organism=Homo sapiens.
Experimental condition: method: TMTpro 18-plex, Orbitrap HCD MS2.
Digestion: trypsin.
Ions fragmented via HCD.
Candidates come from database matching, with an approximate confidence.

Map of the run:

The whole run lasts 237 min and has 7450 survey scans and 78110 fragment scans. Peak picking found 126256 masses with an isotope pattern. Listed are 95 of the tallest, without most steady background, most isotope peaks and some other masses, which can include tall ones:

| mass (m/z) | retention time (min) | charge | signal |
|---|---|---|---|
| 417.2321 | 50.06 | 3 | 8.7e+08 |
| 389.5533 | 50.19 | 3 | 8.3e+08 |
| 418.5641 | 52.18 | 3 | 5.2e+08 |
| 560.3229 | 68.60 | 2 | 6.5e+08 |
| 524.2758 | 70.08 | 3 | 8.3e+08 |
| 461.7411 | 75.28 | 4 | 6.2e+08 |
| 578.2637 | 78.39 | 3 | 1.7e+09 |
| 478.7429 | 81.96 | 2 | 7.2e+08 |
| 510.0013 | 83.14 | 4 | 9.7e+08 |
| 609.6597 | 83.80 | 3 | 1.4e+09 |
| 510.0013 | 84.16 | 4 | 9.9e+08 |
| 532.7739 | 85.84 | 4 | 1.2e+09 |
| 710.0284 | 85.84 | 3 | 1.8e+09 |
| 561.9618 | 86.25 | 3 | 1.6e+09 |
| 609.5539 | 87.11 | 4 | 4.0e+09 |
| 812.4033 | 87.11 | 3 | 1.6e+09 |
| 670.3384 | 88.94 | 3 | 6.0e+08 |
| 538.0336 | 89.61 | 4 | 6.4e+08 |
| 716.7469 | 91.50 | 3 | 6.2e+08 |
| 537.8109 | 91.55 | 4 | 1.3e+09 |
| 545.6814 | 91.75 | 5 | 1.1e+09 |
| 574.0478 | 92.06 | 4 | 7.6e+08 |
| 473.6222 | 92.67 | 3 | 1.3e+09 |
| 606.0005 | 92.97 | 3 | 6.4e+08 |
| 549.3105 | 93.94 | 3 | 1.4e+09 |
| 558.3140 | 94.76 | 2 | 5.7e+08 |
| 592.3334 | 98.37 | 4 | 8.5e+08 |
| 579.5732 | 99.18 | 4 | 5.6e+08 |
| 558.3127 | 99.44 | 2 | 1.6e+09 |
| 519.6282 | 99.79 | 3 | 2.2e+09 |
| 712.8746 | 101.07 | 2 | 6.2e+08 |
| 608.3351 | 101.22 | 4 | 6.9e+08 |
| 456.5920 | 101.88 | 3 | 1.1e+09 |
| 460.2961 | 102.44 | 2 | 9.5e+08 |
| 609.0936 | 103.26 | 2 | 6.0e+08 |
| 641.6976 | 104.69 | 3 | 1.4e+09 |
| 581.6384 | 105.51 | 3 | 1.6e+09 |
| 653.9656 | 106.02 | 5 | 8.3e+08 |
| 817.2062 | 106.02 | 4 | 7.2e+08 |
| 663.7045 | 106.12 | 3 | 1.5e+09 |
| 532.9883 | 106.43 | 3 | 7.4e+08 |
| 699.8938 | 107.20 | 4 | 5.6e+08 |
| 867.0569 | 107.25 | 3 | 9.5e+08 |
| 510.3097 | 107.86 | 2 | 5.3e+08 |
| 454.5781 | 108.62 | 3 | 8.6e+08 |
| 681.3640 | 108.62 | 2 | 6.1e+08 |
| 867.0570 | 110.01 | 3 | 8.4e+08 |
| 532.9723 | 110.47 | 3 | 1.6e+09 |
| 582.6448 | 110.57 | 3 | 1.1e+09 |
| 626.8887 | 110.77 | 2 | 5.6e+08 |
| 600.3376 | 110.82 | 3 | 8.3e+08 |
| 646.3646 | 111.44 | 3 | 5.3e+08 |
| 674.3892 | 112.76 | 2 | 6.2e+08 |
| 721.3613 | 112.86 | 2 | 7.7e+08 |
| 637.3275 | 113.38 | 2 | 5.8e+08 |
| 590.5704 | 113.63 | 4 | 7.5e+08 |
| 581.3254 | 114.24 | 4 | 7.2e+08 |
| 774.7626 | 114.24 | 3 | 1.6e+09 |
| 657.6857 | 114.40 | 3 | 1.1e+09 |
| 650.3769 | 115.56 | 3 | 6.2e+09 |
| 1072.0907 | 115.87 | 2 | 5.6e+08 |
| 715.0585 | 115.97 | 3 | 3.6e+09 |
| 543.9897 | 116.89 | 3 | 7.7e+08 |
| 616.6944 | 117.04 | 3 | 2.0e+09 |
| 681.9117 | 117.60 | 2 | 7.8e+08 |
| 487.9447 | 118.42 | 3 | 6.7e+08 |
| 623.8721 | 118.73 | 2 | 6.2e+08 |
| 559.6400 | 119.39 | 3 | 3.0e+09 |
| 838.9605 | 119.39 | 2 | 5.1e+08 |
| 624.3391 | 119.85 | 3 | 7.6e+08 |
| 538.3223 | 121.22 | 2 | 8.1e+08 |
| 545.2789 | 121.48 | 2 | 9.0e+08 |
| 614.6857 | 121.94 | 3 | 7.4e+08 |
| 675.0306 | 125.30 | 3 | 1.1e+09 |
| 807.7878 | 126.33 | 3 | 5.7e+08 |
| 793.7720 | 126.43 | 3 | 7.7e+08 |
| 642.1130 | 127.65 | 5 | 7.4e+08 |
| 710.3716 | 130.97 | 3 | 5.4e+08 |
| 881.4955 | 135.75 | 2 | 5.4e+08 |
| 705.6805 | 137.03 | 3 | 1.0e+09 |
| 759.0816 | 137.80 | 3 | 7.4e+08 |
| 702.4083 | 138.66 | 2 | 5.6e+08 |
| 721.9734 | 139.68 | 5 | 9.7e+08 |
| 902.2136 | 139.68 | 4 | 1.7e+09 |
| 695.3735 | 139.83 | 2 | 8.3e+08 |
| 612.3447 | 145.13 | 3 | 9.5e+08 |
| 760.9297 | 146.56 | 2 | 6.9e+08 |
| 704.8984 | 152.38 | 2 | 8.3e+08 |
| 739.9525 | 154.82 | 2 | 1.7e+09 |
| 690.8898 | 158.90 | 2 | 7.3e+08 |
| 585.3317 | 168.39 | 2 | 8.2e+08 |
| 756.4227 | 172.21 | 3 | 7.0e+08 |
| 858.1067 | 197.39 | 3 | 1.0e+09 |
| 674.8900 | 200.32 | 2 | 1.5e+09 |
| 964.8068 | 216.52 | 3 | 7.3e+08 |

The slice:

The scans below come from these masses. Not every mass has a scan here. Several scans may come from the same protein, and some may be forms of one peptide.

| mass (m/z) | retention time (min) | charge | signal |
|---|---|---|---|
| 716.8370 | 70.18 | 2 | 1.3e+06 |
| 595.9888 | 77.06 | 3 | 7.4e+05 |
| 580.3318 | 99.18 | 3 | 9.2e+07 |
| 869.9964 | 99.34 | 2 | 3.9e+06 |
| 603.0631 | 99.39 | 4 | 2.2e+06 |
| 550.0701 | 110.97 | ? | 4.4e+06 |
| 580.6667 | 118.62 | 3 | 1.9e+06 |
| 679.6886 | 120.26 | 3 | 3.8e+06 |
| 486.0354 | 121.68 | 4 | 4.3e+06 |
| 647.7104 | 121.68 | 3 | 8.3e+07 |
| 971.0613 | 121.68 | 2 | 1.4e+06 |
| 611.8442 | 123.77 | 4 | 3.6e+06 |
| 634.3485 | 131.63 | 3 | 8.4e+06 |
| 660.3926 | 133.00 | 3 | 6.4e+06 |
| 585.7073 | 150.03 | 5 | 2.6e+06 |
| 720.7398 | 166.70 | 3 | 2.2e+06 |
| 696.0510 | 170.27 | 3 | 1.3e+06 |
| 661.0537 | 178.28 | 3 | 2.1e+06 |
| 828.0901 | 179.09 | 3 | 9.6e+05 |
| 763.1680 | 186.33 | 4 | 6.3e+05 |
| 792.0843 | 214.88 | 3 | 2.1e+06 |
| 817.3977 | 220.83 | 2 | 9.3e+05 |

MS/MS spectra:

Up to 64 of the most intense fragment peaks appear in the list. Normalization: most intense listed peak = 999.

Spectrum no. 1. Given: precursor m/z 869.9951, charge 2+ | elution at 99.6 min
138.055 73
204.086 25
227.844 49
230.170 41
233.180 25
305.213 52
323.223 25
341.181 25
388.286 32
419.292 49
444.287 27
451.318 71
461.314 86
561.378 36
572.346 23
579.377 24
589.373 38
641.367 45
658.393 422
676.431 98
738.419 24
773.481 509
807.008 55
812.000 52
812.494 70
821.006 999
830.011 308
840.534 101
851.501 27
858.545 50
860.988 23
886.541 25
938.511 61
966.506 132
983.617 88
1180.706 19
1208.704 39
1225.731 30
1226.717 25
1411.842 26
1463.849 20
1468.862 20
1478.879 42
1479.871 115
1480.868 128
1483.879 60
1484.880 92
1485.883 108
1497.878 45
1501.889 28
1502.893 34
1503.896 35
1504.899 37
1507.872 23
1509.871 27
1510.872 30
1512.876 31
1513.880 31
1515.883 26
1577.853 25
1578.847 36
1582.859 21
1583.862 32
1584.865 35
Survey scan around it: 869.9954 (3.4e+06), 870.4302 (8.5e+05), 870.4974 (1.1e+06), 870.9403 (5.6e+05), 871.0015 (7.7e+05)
What it could be:
1. [TMTpro]-RQS[Phospho]PLPPQK[TMTpro], probability 0.99
Source protein: Protein SET (SET, Q01105)
What each peak is: [(451.318, "y1"), (579.377, "y2"), (676.431, "y3"), (773.481, "y4"), (983.617, "y6"), (461.314, "b1"), (589.373, "b2"), (966.506, "b5"), (1180.706, "y8-H3PO4"), (572.346, "b2-NH3"), (658.393, "b3-H3PO4"), (561.378, "a2"), (938.511, "a5"), (821.006, "precursor-H3PO4++"), (860.988, "precursor-H2O++"), (305.213, "cleaved tag")]

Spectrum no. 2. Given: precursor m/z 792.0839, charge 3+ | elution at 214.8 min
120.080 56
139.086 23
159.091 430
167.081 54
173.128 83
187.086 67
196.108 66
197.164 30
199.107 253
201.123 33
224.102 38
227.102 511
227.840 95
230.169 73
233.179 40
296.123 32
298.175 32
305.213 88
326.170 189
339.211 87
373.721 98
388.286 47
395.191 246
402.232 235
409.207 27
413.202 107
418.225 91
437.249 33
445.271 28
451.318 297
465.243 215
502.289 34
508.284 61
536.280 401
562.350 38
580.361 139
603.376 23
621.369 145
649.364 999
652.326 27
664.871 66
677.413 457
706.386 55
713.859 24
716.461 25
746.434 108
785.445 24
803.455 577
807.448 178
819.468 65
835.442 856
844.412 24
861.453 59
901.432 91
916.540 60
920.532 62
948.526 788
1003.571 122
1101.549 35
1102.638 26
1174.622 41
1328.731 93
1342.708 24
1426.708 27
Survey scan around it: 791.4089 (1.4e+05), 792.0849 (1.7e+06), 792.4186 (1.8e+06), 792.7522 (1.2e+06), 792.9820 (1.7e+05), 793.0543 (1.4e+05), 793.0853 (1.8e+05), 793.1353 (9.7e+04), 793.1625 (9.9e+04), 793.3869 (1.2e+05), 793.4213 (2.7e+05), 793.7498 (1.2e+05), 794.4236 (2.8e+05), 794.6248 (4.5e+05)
What it could be:
1. [TMTpro]-C[Carbamidomethyl]ALWIPEVSIGS[Phospho]PEK[TMTpro], probability 0.99
Source protein: Protein Jade-1 (JADE1, Q6IE81)
What each peak is: [(451.318, "y1"), (580.361, "y2"), (677.413, "y3"), (339.211, "y3++"), (844.412, "y4"), (901.432, "y5"), (1101.549, "y7"), (1426.708, "y10"), (713.859, "y10++"), (465.243, "b1"), (536.280, "b2"), (649.364, "b3"), (835.442, "b4"), (948.526, "b5"), (1174.622, "b7"), (562.350, "y2-H2O"), (746.434, "y4-H3PO4"), (373.721, "y4-H3PO4++"), (803.455, "y5-H3PO4"), (402.232, "y5-H3PO4++"), (916.540, "y6-H3PO4"), (1003.571, "y7-H3PO4"), (502.289, "y7-H3PO4++"), (1102.638, "y8-H3PO4"), (1328.731, "y10-H3PO4"), (664.871, "y10-H3PO4++"), (1342.708, "b9-H2O"), (437.249, "a1"), (508.284, "a2"), (621.369, "a3"), (807.448, "a4"), (920.532, "a5"), (173.128, "SI-CO internal"), (199.107, "PE-CO internal"), (201.123, "SI internal"), (227.102, "PE internal"), (326.170, "PEV internal"), (413.202, "PEVS internal"), (159.091, "immonium W"), (305.213, "cleaved tag")]

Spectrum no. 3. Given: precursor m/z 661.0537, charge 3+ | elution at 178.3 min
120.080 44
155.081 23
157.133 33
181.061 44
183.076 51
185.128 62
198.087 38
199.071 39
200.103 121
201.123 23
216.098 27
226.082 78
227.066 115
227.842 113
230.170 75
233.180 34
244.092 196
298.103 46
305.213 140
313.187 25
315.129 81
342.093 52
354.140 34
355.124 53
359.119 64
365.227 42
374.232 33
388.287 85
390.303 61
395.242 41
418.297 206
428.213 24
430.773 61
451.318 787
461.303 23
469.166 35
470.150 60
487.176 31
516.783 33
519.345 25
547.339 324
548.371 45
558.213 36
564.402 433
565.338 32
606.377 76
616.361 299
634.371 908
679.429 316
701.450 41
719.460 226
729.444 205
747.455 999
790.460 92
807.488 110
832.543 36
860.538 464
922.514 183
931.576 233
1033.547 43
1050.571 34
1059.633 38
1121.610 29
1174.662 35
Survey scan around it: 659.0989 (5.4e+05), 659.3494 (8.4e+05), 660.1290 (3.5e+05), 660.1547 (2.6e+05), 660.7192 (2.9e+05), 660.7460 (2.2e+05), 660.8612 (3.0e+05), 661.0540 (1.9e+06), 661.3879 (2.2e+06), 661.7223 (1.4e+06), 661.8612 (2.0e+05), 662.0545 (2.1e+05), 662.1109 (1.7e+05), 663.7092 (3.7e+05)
What it could be:
1. [TMTpro]-LESILAQDQDLK[TMTpro], probability 0.99
Source protein: Probable ATP-dependent RNA helicase DDX10 (DDX10, Q13206)
What each peak is: [(451.318, "y1"), (564.402, "y2"), (679.429, "y3"), (807.488, "y4"), (922.514, "y5"), (1050.571, "y6"), (1121.610, "y7"), (418.297, "b1"), (547.339, "b2"), (634.371, "b3"), (747.455, "b4"), (860.538, "b5"), (931.576, "b6"), (1059.633, "b7"), (1174.662, "b8"), (790.460, "y4-NH3"), (395.242, "y4-H2O++"), (1033.547, "y6-NH3"), (516.783, "y6-H2O++"), (616.361, "b3-H2O"), (729.444, "b4-H2O"), (390.303, "a1"), (519.345, "a2"), (606.377, "a3"), (719.460, "a4"), (832.543, "a5"), (157.133, "LA-CO internal"), (185.128, "LA internal"), (200.103, "AQ internal"), (201.123, "SI internal"), (216.098, "QD-CO internal"), (244.092, "QD internal"), (313.187, "LAQ internal"), (315.129, "AQD internal"), (359.119, "DQD internal"), (428.213, "LAQD internal"), (487.176, "QDQD internal"), (305.213, "cleaved tag")]

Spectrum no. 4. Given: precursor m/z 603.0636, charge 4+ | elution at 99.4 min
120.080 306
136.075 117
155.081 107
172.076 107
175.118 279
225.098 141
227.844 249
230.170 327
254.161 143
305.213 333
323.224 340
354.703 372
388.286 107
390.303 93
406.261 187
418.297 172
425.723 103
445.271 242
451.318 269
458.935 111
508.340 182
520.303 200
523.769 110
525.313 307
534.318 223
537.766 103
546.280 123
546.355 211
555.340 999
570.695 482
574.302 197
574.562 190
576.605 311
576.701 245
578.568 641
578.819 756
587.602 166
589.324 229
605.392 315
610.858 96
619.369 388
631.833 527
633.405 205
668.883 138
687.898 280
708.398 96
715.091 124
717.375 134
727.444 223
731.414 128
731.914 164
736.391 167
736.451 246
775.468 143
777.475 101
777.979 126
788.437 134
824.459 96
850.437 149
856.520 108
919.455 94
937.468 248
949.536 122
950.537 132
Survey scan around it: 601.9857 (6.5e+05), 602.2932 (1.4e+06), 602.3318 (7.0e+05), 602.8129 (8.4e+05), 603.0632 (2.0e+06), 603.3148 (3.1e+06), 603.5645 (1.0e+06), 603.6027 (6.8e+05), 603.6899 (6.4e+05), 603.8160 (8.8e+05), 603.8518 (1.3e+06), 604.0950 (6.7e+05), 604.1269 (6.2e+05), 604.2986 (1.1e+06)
What it could be:
1. [TMTpro]-TNS[Phospho]FNSHQPRPGPPGK[TMTpro], probability 0.99
Source protein: Serine/threonine-protein kinase LATS2 (LATS2, Q9NRM7)
What each peak is: [(451.318, "y1"), (508.340, "y2"), (605.392, "y3"), (856.520, "y6"), (555.340, "y8++"), (619.369, "y9++"), (687.898, "y10++"), (458.935, "y10+++"), (731.414, "y11++"), (788.437, "y12++"), (406.261, "b1"), (520.303, "b2"), (610.858, "y9-NH3++"), (589.324, "b3-H3PO4"), (736.391, "b4-H3PO4"), (850.437, "b5-H3PO4"), (937.468, "b6-H3PO4"), (537.766, "b7-H3PO4++"), (578.568, "precursor-H3PO4++++"), (120.080, "immonium F"), (305.213, "cleaved tag"), (578.819, "precursor-H3PO4++++ isotope"), (731.914, "y11++ isotope")]

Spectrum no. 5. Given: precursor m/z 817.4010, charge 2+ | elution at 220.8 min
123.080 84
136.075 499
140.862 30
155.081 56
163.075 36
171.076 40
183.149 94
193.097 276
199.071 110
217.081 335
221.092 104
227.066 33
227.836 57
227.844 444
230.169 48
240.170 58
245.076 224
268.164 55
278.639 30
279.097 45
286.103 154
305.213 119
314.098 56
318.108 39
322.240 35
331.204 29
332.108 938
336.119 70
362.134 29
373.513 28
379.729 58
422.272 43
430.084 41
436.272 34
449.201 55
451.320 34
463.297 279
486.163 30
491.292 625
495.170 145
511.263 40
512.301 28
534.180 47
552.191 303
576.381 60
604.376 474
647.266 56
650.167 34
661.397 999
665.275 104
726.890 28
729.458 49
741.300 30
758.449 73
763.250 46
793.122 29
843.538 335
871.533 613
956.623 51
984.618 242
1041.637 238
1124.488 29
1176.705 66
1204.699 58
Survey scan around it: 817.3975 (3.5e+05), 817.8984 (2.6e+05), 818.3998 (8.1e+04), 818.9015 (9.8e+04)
What it could be:
1. [TMTpro]-WLGPILGYDT[Phospho]D, probability 0.90
Source protein: Methionine synthase (MTR, Q99707)
What each peak is: [(430.084, "y3"), (650.167, "y5"), (763.250, "y6"), (491.292, "b1"), (604.376, "b2"), (661.397, "b3"), (758.449, "b4"), (871.533, "b5"), (984.618, "b6"), (1041.637, "b7"), (1204.699, "b8"), (217.081, "y2-H3PO4"), (332.108, "y3-H3PO4"), (495.170, "y4-H3PO4"), (552.191, "y5-H3PO4"), (665.275, "y6-H3PO4"), (463.297, "a1"), (576.381, "a2"), (843.538, "a5"), (956.623, "a6"), (1176.705, "a8"), (155.081, "GP internal"), (193.097, "GY-CO internal"), (221.092, "GY internal"), (268.164, "LGP internal"), (279.097, "YD internal"), (336.119, "GYD internal"), (449.201, "LGYD internal"), (136.075, "immonium Y"), (305.213, "cleaved tag")]

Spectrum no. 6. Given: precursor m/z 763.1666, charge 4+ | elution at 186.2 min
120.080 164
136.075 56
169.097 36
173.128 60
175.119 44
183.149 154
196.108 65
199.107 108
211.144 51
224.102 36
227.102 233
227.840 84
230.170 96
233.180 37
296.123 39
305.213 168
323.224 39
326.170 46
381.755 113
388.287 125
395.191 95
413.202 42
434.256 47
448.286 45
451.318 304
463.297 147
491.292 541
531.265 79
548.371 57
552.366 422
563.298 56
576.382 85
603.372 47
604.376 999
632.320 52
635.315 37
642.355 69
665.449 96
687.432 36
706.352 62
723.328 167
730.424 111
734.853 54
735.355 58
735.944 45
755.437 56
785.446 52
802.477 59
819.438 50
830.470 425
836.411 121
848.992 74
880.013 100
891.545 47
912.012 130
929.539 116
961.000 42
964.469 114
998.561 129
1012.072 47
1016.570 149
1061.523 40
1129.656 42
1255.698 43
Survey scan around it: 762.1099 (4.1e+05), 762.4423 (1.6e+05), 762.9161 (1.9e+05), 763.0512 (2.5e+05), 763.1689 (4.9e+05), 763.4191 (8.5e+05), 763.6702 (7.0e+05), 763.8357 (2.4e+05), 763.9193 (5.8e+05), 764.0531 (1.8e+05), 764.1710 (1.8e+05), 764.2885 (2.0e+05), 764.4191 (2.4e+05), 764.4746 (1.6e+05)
What it could be:
1. [TMTpro]-WIPEVSIGS[Phospho]PEK[TMTpro]M[Oxidation]EPITK[TMTpro], probability 0.99
Source protein: Protein Jade-1 (JADE1, Q6IE81)
What each peak is: [(451.318, "y1"), (552.366, "y2"), (665.449, "y3"), (381.755, "y4++"), (891.545, "y5"), (735.944, "y7++"), (848.992, "y9++"), (961.000, "y11++"), (491.292, "b1"), (604.376, "b2"), (830.470, "b4"), (929.539, "b5"), (1016.570, "b6"), (1129.656, "b7"), (912.012, "y11-H3PO4++"), (1012.072, "y13-H3PO4++"), (998.561, "b6-H2O"), (1255.698, "b9-H3PO4"), (463.297, "a1"), (576.382, "a2"), (802.477, "a4"), (183.149, "IP-CO internal"), (199.107, "PE-CO internal"), (211.144, "IP internal"), (227.102, "PE internal"), (326.170, "PEV internal"), (413.202, "PEVS internal"), (305.213, "cleaved tag")]

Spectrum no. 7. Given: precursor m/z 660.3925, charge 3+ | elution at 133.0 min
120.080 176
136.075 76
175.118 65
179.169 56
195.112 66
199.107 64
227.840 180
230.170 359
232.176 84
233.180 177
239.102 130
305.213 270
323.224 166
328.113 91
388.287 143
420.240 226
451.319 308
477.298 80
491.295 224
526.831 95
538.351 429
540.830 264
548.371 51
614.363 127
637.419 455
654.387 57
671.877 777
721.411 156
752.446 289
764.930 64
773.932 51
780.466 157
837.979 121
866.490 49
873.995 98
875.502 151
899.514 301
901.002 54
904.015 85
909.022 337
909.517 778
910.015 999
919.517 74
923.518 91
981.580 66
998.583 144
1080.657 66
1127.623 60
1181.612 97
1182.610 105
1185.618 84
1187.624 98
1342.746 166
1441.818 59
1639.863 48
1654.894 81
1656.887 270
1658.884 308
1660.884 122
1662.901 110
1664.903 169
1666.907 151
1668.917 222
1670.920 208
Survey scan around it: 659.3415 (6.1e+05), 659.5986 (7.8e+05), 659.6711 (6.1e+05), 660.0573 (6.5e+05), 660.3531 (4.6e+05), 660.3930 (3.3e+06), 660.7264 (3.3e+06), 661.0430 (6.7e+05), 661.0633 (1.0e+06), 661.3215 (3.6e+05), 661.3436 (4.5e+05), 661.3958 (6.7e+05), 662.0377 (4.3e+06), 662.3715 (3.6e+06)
What it could be:
1. [TMTpro]-DK[TMTpro]EVFDVSK[TMTpro], probability 0.99
Source protein: Probable ATP-dependent RNA helicase DDX10 (DDX10, Q13206)
What each peak is: [(451.319, "y1"), (538.351, "y2"), (637.419, "y3"), (752.446, "y4"), (899.514, "y5"), (998.583, "y6"), (1127.623, "y7"), (780.466, "y8++"), (420.240, "b1"), (981.580, "b3"), (491.295, "b3++"), (1080.657, "b4"), (540.830, "b4++"), (614.363, "b5++"), (1342.746, "b6"), (671.877, "b6++"), (1441.818, "b7"), (721.411, "b7++"), (764.930, "b8++"), (654.387, "precursor-H2O+++"), (120.080, "immonium F"), (305.213, "cleaved tag")]

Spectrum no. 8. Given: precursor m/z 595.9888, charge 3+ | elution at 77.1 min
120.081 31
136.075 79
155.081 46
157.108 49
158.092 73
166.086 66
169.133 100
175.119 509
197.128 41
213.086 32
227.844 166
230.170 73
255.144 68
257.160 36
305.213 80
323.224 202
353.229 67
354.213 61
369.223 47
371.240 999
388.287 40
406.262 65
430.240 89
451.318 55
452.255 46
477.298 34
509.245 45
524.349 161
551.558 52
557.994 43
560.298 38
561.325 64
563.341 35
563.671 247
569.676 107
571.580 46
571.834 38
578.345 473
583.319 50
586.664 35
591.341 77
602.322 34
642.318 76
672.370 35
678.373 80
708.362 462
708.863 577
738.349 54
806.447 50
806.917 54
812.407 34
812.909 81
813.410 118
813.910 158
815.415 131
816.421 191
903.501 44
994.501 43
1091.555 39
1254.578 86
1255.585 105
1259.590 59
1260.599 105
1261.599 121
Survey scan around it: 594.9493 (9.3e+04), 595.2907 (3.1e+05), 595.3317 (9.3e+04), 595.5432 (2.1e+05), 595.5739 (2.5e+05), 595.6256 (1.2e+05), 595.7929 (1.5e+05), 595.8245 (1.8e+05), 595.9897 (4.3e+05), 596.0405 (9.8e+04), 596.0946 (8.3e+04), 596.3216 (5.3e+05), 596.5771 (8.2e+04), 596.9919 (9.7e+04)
What it could be:
1. [TMTpro]-TANSPGSGARPDPVR, probability 0.99
Source protein: Probable ATP-dependent RNA helicase DDX10 (DDX10, Q13206)
What each peak is: [(175.119, "y1"), (371.240, "y3"), (583.319, "y5"), (406.262, "b1"), (477.298, "b2"), (591.341, "b3"), (678.373, "b4"), (602.322, "b10++"), (708.362, "b12++"), (157.108, "y1-H2O"), (158.092, "y1-NH3"), (257.160, "y2-NH3"), (353.229, "y3-H2O"), (354.213, "y3-NH3"), (994.501, "y10-NH3"), (1091.555, "y11-NH3"), (815.415, "b6-NH3"), (563.341, "a3"), (305.213, "cleaved tag"), (708.863, "b12++ isotope")]

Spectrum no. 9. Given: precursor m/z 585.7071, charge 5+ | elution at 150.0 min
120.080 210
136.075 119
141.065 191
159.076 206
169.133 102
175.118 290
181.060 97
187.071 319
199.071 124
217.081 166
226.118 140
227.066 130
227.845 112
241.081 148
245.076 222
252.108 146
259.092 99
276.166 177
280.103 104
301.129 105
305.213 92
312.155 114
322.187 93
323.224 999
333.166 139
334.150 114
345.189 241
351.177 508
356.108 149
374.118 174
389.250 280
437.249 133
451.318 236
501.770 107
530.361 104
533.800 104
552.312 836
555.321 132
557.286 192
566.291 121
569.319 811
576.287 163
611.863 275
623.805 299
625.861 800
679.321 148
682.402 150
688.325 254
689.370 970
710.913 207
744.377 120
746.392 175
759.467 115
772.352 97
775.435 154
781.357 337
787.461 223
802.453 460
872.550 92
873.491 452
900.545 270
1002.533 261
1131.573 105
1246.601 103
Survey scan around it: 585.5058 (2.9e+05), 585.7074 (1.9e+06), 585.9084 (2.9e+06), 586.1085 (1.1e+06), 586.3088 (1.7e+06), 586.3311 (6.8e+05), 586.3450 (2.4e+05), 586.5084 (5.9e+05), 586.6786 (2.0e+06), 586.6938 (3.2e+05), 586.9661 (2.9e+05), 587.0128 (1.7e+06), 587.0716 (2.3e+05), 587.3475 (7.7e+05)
What it could be:
1. [TMTpro]-VNHPQVSALLGEEDEEALHYLTR, probability 0.99
Source protein: Protein SET (SET, Q01105)
What each peak is: [(175.118, "y1"), (276.166, "y2"), (389.250, "y3"), (552.312, "y4"), (689.370, "y5"), (345.189, "y5++"), (802.453, "y6"), (873.491, "y7"), (437.249, "y7++"), (1002.533, "y8"), (501.770, "y8++"), (1131.573, "y9"), (566.291, "y9++"), (1246.601, "y10"), (623.805, "y10++"), (688.325, "y11++"), (781.357, "y13++"), (533.800, "b7++"), (569.319, "b8++"), (625.861, "b9++"), (682.402, "b10++"), (710.913, "b11++"), (775.435, "b12++"), (557.286, "y9-H2O++"), (679.321, "y11-H2O++"), (772.352, "y13-H2O++"), (141.065, "SA-H2O internal"), (159.076, "SA internal"), (187.071, "GE internal"), (217.081, "ED-CO internal"), (226.118, "PQ internal"), (227.066, "ED-H2O internal"), (241.081, "EE-H2O internal"), (245.076, "ED internal"), (252.108, "NH internal"), (259.092, "EE internal"), (301.129, "HY internal"), (322.187, "ALH internal"), (356.108, "EED-H2O internal"), (374.118, "EED internal"), (136.075, "immonium Y"), (305.213, "cleaved tag")]

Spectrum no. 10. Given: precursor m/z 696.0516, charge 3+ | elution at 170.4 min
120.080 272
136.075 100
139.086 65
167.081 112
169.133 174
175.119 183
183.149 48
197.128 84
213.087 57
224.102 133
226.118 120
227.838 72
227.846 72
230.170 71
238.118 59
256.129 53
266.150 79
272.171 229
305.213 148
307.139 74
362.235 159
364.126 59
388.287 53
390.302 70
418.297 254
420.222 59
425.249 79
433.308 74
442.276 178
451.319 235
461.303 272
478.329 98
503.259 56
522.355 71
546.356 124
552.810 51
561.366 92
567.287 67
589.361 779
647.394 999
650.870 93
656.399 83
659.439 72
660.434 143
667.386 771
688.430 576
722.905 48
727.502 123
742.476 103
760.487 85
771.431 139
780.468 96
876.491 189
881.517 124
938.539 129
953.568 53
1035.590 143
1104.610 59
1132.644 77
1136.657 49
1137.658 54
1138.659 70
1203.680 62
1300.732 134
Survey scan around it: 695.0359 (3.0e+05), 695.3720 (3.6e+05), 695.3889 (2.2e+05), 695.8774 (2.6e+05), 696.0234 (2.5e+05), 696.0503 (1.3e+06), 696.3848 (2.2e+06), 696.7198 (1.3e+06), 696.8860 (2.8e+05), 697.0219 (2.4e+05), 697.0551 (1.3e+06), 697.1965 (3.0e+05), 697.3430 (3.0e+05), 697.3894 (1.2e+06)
What it could be:
1. [TMTpro]-GVQVPVS[Phospho]PGTIPQPVAR, probability 0.99
Source protein: Protein Jade-1 (JADE1, Q6IE81)
What each peak is: [(175.119, "y1"), (442.276, "y4"), (667.386, "y6"), (780.468, "y7"), (881.517, "y8"), (938.539, "y9"), (1035.590, "y10"), (362.235, "b1"), (461.303, "b2"), (589.361, "b3"), (688.430, "b4"), (425.249, "y4-NH3"), (1104.610, "y11-H3PO4"), (552.810, "y11-H3PO4++"), (1203.680, "y12-H3PO4"), (1300.732, "y13-H3PO4"), (650.870, "y13-H3PO4++"), (953.568, "b7-H3PO4"), (433.308, "a2"), (561.366, "a3"), (660.434, "a4"), (169.133, "VP-CO internal"), (197.128, "VP internal"), (226.118, "PQ internal"), (238.118, "PGT-H2O internal"), (256.129, "PGT internal"), (364.126, "PVS[Phospho] internal"), (305.213, "cleaved tag")]

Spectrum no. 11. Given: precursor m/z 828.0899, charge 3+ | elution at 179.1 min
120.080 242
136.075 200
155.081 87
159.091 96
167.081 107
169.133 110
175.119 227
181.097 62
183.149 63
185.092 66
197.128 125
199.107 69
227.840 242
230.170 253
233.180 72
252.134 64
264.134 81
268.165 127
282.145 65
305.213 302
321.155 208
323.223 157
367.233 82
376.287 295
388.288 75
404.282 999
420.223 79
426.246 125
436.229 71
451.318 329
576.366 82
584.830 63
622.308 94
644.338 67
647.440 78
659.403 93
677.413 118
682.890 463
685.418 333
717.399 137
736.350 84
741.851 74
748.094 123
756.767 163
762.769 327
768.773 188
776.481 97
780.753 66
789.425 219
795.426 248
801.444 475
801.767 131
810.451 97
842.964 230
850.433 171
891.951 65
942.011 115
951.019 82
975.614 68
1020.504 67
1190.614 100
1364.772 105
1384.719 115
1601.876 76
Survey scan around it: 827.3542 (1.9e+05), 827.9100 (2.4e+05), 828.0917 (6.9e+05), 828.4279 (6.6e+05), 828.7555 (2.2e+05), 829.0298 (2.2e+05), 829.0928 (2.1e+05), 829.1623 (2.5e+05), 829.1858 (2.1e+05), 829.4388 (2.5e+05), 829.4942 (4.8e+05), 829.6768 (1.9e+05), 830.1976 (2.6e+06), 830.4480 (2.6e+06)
What it could be:
1. [TMTpro]-VPTT[Phospho]PAS[Phospho]PVK[TMTpro]NWGGFR, probability 0.98
Source protein: Protein Jade-1 (JADE1, Q6IE81)
What each peak is: [(175.119, "y1"), (436.229, "y4"), (622.308, "y5"), (736.350, "y6"), (584.830, "y7++"), (1364.772, "y9"), (682.890, "y9++"), (850.433, "y12++"), (404.282, "b1"), (717.399, "y10-H3PO4++"), (1601.876, "y12-H3PO4"), (801.444, "y12-H3PO4++"), (891.951, "y13-H3PO4++"), (685.418, "b4-H3PO4"), (1020.504, "b7-H3PO4"), (376.287, "a1"), (795.426, "precursor-H3PO4+++"), (169.133, "PV-CO internal"), (181.097, "PT-H2O internal"), (197.128, "PV internal"), (199.107, "PT internal"), (120.080, "immonium F"), (159.091, "immonium W"), (305.213, "cleaved tag")]

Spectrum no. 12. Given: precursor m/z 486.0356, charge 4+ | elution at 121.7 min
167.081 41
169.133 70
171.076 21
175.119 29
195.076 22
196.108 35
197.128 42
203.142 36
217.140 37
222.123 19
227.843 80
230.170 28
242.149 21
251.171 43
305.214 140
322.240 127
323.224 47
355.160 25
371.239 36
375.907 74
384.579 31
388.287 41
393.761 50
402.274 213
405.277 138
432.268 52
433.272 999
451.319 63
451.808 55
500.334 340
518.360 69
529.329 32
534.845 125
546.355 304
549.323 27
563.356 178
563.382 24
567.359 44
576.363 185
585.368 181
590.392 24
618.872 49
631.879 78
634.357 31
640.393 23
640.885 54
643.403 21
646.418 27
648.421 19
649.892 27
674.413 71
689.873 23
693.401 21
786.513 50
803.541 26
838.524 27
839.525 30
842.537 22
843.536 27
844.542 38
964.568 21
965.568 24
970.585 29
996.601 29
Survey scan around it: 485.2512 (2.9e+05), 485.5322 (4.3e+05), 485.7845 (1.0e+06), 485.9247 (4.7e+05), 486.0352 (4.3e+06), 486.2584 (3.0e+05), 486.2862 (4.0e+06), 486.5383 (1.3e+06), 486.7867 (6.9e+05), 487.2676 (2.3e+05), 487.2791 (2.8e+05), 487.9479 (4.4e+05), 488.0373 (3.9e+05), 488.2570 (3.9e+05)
What it could be:
1. [TMTpro]-QIQTS[Phospho]PVPVRK[TMTpro], probability 0.98
Source protein: Serine/threonine-protein kinase LATS2 (LATS2, Q9NRM7)
What each peak is: [(451.319, "y1"), (203.142, "y2+++"), (803.541, "y4"), (402.274, "y4++"), (451.808, "y5++"), (500.334, "y6++"), (634.357, "y8++"), (433.272, "b1"), (546.355, "b2"), (674.413, "b3"), (590.392, "y2-NH3"), (786.513, "y4-NH3"), (393.761, "y4-NH3++"), (534.845, "y7-H3PO4++"), (585.368, "y8-H3PO4++"), (689.873, "y9-NH3++"), (529.329, "b2-NH3"), (405.277, "a1"), (518.360, "a2"), (646.418, "a3"), (169.133, "PV-CO internal"), (197.128, "PV internal"), (242.149, "IQ internal"), (305.214, "cleaved tag")]

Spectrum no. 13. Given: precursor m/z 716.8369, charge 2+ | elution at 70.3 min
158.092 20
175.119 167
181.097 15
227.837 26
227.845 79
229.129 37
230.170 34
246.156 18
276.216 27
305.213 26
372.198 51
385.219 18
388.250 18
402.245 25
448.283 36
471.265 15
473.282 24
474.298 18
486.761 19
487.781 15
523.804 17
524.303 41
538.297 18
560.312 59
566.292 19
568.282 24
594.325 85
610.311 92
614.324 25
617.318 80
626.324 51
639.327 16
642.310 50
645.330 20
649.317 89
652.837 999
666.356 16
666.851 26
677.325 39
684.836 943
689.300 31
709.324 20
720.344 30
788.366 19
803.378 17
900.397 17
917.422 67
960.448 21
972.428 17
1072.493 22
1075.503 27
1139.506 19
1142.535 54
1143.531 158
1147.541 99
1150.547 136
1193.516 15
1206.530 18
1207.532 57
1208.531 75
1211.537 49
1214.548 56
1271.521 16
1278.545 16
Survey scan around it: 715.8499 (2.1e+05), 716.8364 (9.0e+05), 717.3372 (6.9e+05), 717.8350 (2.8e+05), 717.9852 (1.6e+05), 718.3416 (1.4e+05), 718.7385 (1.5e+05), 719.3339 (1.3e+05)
What it could be:
1. [TMTpro]-M[Oxidation]NM[Oxidation]C[Carbamidomethyl]SAGVAR, probability 0.90
Source protein: Methionine synthase (MTR, Q99707)
What each peak is: [(175.119, "y1"), (246.156, "y2"), (402.245, "y4"), (473.282, "y5"), (560.312, "y6"), (720.344, "y7"), (566.292, "b2"), (158.092, "y1-NH3"), (229.129, "y2-NH3"), (385.219, "y4-NH3"), (803.378, "y8-CH4SO"), (917.422, "y9-CH4SO"), (538.297, "a2"), (684.836, "precursor-CH4SO++"), (305.213, "cleaved tag")]

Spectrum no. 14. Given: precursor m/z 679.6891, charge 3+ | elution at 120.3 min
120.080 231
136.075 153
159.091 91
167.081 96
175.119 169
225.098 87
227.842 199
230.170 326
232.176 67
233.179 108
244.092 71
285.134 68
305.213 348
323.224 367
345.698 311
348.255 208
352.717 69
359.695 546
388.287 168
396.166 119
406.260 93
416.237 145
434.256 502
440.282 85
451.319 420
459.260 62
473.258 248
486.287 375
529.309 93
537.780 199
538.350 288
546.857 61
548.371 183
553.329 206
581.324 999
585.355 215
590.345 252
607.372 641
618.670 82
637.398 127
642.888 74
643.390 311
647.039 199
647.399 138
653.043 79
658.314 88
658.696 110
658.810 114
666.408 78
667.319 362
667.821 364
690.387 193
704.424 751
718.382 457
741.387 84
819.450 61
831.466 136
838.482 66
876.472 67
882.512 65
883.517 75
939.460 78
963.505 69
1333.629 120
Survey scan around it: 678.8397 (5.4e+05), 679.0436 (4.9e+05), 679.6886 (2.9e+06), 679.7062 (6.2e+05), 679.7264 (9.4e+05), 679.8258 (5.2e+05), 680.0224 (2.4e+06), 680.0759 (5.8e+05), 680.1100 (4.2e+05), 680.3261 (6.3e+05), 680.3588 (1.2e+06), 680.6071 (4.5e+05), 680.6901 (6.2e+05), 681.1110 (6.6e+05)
What it could be:
1. [TMTpro]-EFHLNESGDPS[Dehydrated]SK[TMTpro], probability 0.90
Source protein: Protein SET (SET, Q01105) (or a close relative)
What each peak is: [(451.319, "y1"), (538.350, "y2"), (607.372, "y3"), (704.424, "y4"), (352.717, "y4++"), (819.450, "y5"), (876.472, "y6"), (963.505, "y7"), (434.256, "b1"), (581.324, "b2"), (718.382, "b3"), (359.695, "b3++"), (831.466, "b4"), (416.237, "b4++"), (473.258, "b5++"), (537.780, "b6++"), (1333.629, "b9"), (667.319, "b9++"), (590.345, "y3-NH3"), (658.314, "b9-H2O++"), (658.810, "b9-NH3++"), (406.260, "a1"), (553.329, "a2"), (690.387, "a3"), (167.081, "PS[Dehydrated] internal"), (244.092, "NE internal"), (285.134, "FH internal"), (120.080, "immonium F"), (305.213, "cleaved tag"), (667.821, "b9++ isotope")]

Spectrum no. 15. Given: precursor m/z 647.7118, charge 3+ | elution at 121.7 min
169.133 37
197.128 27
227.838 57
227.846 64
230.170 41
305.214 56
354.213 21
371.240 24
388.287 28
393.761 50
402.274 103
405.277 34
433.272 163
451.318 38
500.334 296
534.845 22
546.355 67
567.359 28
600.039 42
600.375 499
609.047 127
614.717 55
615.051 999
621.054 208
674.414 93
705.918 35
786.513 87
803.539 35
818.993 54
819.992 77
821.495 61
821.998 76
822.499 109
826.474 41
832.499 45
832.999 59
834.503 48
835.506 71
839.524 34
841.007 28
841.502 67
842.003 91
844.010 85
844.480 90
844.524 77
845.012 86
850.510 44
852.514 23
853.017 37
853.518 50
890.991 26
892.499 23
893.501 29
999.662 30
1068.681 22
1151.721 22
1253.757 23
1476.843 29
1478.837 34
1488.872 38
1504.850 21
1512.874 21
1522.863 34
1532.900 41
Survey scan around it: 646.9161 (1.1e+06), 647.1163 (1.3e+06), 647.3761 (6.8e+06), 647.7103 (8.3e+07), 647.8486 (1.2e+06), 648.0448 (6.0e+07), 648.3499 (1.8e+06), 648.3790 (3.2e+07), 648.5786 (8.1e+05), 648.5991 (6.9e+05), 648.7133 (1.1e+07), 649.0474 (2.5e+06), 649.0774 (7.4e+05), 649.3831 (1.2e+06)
Same neutral mass as scan 12, at another charge and at about the same time. The peaks in common include that scan's b1, b2, b3, y1, y4, y4++ and y6++.
What it could be:
1. [TMTpro]-QIQTS[Phospho]PVPVRK[TMTpro], probability 0.98
Source protein: Serine/threonine-protein kinase LATS2 (LATS2, Q9NRM7)
What each peak is: [(451.318, "y1"), (803.539, "y4"), (402.274, "y4++"), (999.662, "y6"), (500.334, "y6++"), (433.272, "b1"), (546.355, "b2"), (674.414, "b3"), (786.513, "y4-NH3"), (393.761, "y4-NH3++"), (1068.681, "y7-H3PO4"), (534.845, "y7-H3PO4++"), (844.480, "b5-H3PO4"), (405.277, "a1"), (615.051, "precursor-H3PO4+++"), (169.133, "PV-CO internal"), (197.128, "PV internal"), (305.214, "cleaved tag")]

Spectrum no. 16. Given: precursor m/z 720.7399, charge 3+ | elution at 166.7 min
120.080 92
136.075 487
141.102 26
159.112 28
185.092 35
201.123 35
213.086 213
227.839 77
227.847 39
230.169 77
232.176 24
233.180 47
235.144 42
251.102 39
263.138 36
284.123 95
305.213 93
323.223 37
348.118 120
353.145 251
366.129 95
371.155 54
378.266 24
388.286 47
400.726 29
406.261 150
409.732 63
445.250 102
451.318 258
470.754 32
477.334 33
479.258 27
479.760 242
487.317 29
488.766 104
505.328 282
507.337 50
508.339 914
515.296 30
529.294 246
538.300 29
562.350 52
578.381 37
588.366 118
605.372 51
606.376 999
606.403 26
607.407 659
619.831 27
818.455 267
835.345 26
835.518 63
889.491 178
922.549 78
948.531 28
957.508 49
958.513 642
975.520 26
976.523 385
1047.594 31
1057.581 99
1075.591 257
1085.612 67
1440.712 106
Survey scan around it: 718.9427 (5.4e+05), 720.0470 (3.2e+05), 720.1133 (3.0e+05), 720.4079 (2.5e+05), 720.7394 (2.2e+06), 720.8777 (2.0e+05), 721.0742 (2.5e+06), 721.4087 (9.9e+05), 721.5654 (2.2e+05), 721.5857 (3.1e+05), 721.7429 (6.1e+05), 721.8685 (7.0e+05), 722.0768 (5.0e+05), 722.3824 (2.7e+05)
What it could be:
1. [TMTpro]-TVTPDASVYSDIVGK[TMTpro], probability 0.99
Source protein: TBC1 domain family member 24 (TBC1D24, Q9ULP9)
What each peak is: [(451.318, "y1"), (508.339, "y2"), (607.407, "y3"), (835.518, "y5"), (922.549, "y6"), (1085.612, "y7"), (406.261, "b1"), (505.328, "b2"), (606.376, "b3"), (818.455, "b5"), (889.491, "b6"), (976.523, "b7"), (1075.591, "b8"), (1440.712, "b11"), (487.317, "b2-H2O"), (588.366, "b3-H2O"), (958.513, "b7-H2O"), (1057.581, "b8-H2O"), (378.266, "a1"), (477.334, "a2"), (578.381, "a3"), (948.531, "a7"), (1047.594, "a8"), (185.092, "PD-CO internal"), (201.123, "VT internal"), (213.086, "PD internal"), (235.144, "VY-CO internal"), (251.102, "YS internal"), (263.138, "VY internal"), (284.123, "PDA internal"), (348.118, "YSD-H2O internal"), (366.129, "YSD internal"), (371.155, "PDAS internal"), (136.075, "immonium Y"), (305.213, "cleaved tag")]

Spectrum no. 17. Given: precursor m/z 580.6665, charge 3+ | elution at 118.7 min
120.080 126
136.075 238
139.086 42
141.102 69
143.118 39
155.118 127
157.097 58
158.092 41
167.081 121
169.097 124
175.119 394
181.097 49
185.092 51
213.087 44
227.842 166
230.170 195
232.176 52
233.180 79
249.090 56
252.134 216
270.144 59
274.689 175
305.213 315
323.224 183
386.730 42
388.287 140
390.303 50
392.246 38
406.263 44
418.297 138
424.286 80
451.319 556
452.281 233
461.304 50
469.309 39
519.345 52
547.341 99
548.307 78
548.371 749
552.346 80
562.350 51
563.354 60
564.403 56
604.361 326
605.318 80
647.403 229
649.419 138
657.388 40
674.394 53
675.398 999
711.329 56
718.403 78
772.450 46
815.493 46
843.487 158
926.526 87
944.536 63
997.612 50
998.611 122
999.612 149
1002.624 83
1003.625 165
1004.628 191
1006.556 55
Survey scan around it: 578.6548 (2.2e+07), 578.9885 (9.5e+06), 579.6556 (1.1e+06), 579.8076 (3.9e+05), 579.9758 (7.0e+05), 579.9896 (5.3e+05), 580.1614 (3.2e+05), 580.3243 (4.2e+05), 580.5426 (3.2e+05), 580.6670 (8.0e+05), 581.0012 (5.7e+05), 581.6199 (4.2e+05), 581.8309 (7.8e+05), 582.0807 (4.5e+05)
What it could be:
1. [TMTpro]-LEGAPATM[Oxidation]TPK[TMTpro], probability 0.99
Source protein: Protein MCM10 homolog (MCM10, Q7L590)
What each peak is: [(451.319, "y1"), (548.371, "y2"), (274.689, "y2++"), (649.419, "y3"), (418.297, "b1"), (547.341, "b2"), (604.361, "b3"), (675.398, "b4"), (772.450, "b5"), (843.487, "b6"), (944.536, "b7"), (657.388, "b4-H2O"), (926.526, "b7-H2O"), (390.303, "a1"), (519.345, "a2"), (647.403, "a4"), (815.493, "a6"), (141.102, "AP-CO internal"), (169.097, "AP internal"), (249.090, "TM[Oxidation] internal"), (252.134, "PAT-H2O internal"), (270.144, "PAT internal"), (305.213, "cleaved tag")]

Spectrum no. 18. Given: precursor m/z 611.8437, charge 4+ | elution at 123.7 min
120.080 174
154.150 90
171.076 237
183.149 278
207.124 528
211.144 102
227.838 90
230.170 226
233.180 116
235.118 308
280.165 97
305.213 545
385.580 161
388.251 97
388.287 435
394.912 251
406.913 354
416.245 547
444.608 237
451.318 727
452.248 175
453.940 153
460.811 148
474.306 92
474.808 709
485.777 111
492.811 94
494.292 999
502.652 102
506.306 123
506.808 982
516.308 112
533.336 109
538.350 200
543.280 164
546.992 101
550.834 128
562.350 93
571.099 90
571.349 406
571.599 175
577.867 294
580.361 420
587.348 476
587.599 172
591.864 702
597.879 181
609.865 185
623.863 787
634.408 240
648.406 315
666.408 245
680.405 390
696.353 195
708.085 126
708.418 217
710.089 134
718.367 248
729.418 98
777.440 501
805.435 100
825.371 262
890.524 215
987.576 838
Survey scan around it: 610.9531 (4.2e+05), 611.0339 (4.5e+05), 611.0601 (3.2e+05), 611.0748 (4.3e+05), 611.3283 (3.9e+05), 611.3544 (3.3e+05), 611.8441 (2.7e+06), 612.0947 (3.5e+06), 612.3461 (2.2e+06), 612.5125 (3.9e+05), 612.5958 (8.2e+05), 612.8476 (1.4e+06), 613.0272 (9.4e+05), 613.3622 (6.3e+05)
What it could be:
1. [TMTpro]-M[Oxidation]QK[TMTpro]PHLPLS[Phospho]QEK[TMTpro], probability 0.99
Source protein: SMC5-SMC6 complex localization factor protein 2 (SLF2, Q8IX21)
What each peak is: [(451.318, "y1"), (580.361, "y2"), (708.418, "y3"), (543.280, "y6++"), (452.248, "b1"), (506.808, "b3++"), (623.863, "b5++"), (416.245, "b5+++"), (680.405, "b6++"), (453.940, "b6+++"), (562.350, "y2-H2O"), (777.440, "y4-H3PO4"), (890.524, "y5-H3PO4"), (987.576, "y6-H3PO4"), (494.292, "y6-H3PO4++"), (550.834, "y7-H3PO4++"), (516.308, "b2-CH4SO"), (587.348, "precursor-H3PO4++++"), (183.149, "LP-CO internal"), (207.124, "PH-CO internal"), (211.144, "LP internal"), (235.118, "PH internal"), (305.213, "cleaved tag"), (587.599, "precursor-H3PO4++++ isotope")]

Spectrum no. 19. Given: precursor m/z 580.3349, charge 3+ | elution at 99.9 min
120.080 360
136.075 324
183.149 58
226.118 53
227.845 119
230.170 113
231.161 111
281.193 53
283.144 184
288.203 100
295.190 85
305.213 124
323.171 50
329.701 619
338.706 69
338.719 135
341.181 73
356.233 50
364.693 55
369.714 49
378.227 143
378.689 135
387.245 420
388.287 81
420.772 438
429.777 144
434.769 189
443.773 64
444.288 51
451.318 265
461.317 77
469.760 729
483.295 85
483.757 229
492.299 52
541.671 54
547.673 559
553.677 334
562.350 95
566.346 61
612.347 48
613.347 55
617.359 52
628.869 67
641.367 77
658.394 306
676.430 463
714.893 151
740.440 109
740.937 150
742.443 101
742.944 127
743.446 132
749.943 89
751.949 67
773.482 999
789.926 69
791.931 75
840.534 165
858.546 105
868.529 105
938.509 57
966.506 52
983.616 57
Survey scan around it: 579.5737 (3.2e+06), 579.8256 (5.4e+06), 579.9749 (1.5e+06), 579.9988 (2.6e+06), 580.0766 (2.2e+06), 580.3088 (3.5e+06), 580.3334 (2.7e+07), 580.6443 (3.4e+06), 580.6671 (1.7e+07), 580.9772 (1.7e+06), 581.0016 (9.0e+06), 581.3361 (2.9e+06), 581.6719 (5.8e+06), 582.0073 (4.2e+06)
The same neutral mass as scan 1, at another charge and at about the same time. Recurring here: that scan's b1, b5, y1, y3, y4 and y6.
What it could be:
1. [TMTpro]-RQS[Phospho]PLPPQK[TMTpro], probability 0.99
Source protein: Protein SET (SET, Q01105)
What each peak is: [(451.318, "y1"), (676.430, "y3"), (338.719, "y3++"), (773.482, "y4"), (387.245, "y4++"), (983.616, "y6"), (461.317, "b1"), (231.161, "b1++"), (295.190, "b2++"), (378.689, "b3++"), (966.506, "b5"), (483.757, "b5++"), (562.350, "y2-NH3"), (658.394, "b3-H3PO4"), (329.701, "b3-H3PO4++"), (378.227, "b4-H3PO4++"), (868.529, "b5-H3PO4"), (434.769, "b5-H3PO4++"), (483.295, "b6-H3PO4++"), (938.509, "a5"), (547.673, "precursor-H3PO4+++"), (226.118, "PQ internal"), (323.171, "PPQ internal"), (305.213, "cleaved tag")]

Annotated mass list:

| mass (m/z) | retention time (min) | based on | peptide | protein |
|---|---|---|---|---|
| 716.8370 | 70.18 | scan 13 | [TMTpro]-M[Oxidation]NM[Oxidation]C[Carbamidomethyl]SAGVAR | MTR |
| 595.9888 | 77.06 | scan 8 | [TMTpro]-TANSPGSGARPDPVR | DDX10 |
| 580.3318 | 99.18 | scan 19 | [TMTpro]-RQS[Phospho]PLPPQK[TMTpro] | SET |
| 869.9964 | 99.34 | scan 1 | [TMTpro]-RQS[Phospho]PLPPQK[TMTpro] | SET |
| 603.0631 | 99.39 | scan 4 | [TMTpro]-TNS[Phospho]FNSHQPRPGPPGK[TMTpro] | LATS2 |
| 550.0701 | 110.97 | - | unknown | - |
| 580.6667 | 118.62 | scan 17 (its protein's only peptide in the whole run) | [TMTpro]-LEGAPATM[Oxidation]TPK[TMTpro] | MCM10 (rests on one peptide) |
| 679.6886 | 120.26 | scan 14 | [TMTpro]-EFHLNESGDPS[Dehydrated]SK[TMTpro] | SET (or a close relative) |
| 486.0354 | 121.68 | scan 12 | [TMTpro]-QIQTS[Phospho]PVPVRK[TMTpro] | LATS2 |
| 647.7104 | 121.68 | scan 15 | [TMTpro]-QIQTS[Phospho]PVPVRK[TMTpro] | LATS2 |
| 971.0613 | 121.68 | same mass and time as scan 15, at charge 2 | [TMTpro]-QIQTS[Phospho]PVPVRK[TMTpro] | LATS2 |
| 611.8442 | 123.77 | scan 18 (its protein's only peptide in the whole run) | [TMTpro]-M[Oxidation]QK[TMTpro]PHLPLS[Phospho]QEK[TMTpro] | SLF2 (rests on one peptide) |
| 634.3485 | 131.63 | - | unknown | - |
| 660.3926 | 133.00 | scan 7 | [TMTpro]-DK[TMTpro]EVFDVSK[TMTpro] | DDX10 |
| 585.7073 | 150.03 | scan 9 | [TMTpro]-VNHPQVSALLGEEDEEALHYLTR | SET |
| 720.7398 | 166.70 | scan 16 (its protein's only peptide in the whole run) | [TMTpro]-TVTPDASVYSDIVGK[TMTpro] | TBC1D24 (rests on one peptide) |
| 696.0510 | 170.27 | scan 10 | [TMTpro]-GVQVPVS[Phospho]PGTIPQPVAR | JADE1 |
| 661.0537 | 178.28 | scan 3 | [TMTpro]-LESILAQDQDLK[TMTpro] | DDX10 |
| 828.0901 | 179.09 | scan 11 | [TMTpro]-VPTT[Phospho]PAS[Phospho]PVK[TMTpro]NWGGFR | JADE1 |
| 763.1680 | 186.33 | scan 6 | [TMTpro]-WIPEVSIGS[Phospho]PEK[TMTpro]M[Oxidation]EPITK[TMTpro] | JADE1 |
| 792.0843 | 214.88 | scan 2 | [TMTpro]-C[Carbamidomethyl]ALWIPEVSIGS[Phospho]PEK[TMTpro] | JADE1 |
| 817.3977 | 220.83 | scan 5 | [TMTpro]-WLGPILGYDT[Phospho]D | MTR |

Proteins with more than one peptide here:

- Scans 1, 9, 14 and 19: 3 peptides of Protein SET (SET, Q01105). These scans cover residues 5-13, 100-122 and 155-167 of its 290 residues. 1 of the peptides could also come from a close relative.
- Scans 2, 6, 10 and 11: 4 peptides of Protein Jade-1 (JADE1, Q6IE81). These scans cover residues 83-99, 282-302 and 737-752 of its 842 residues.
- Scans 3, 7 and 8: 3 peptides of Probable ATP-dependent RNA helicase DDX10 (DDX10, Q13206). These scans cover residues 4-18, 454-465 and 484-492 of its 875 residues.
- Scans 4, 12 and 15: 2 peptides of Serine/threonine-protein kinase LATS2 (LATS2, Q9NRM7). These scans cover residues 406-421 and 572-582 of its 1088 residues.
- Scans 5 and 13: 2 peptides of Methionine synthase (MTR, Q99707). These scans cover residues 117-126 and 1255-1265 of its 1265 residues.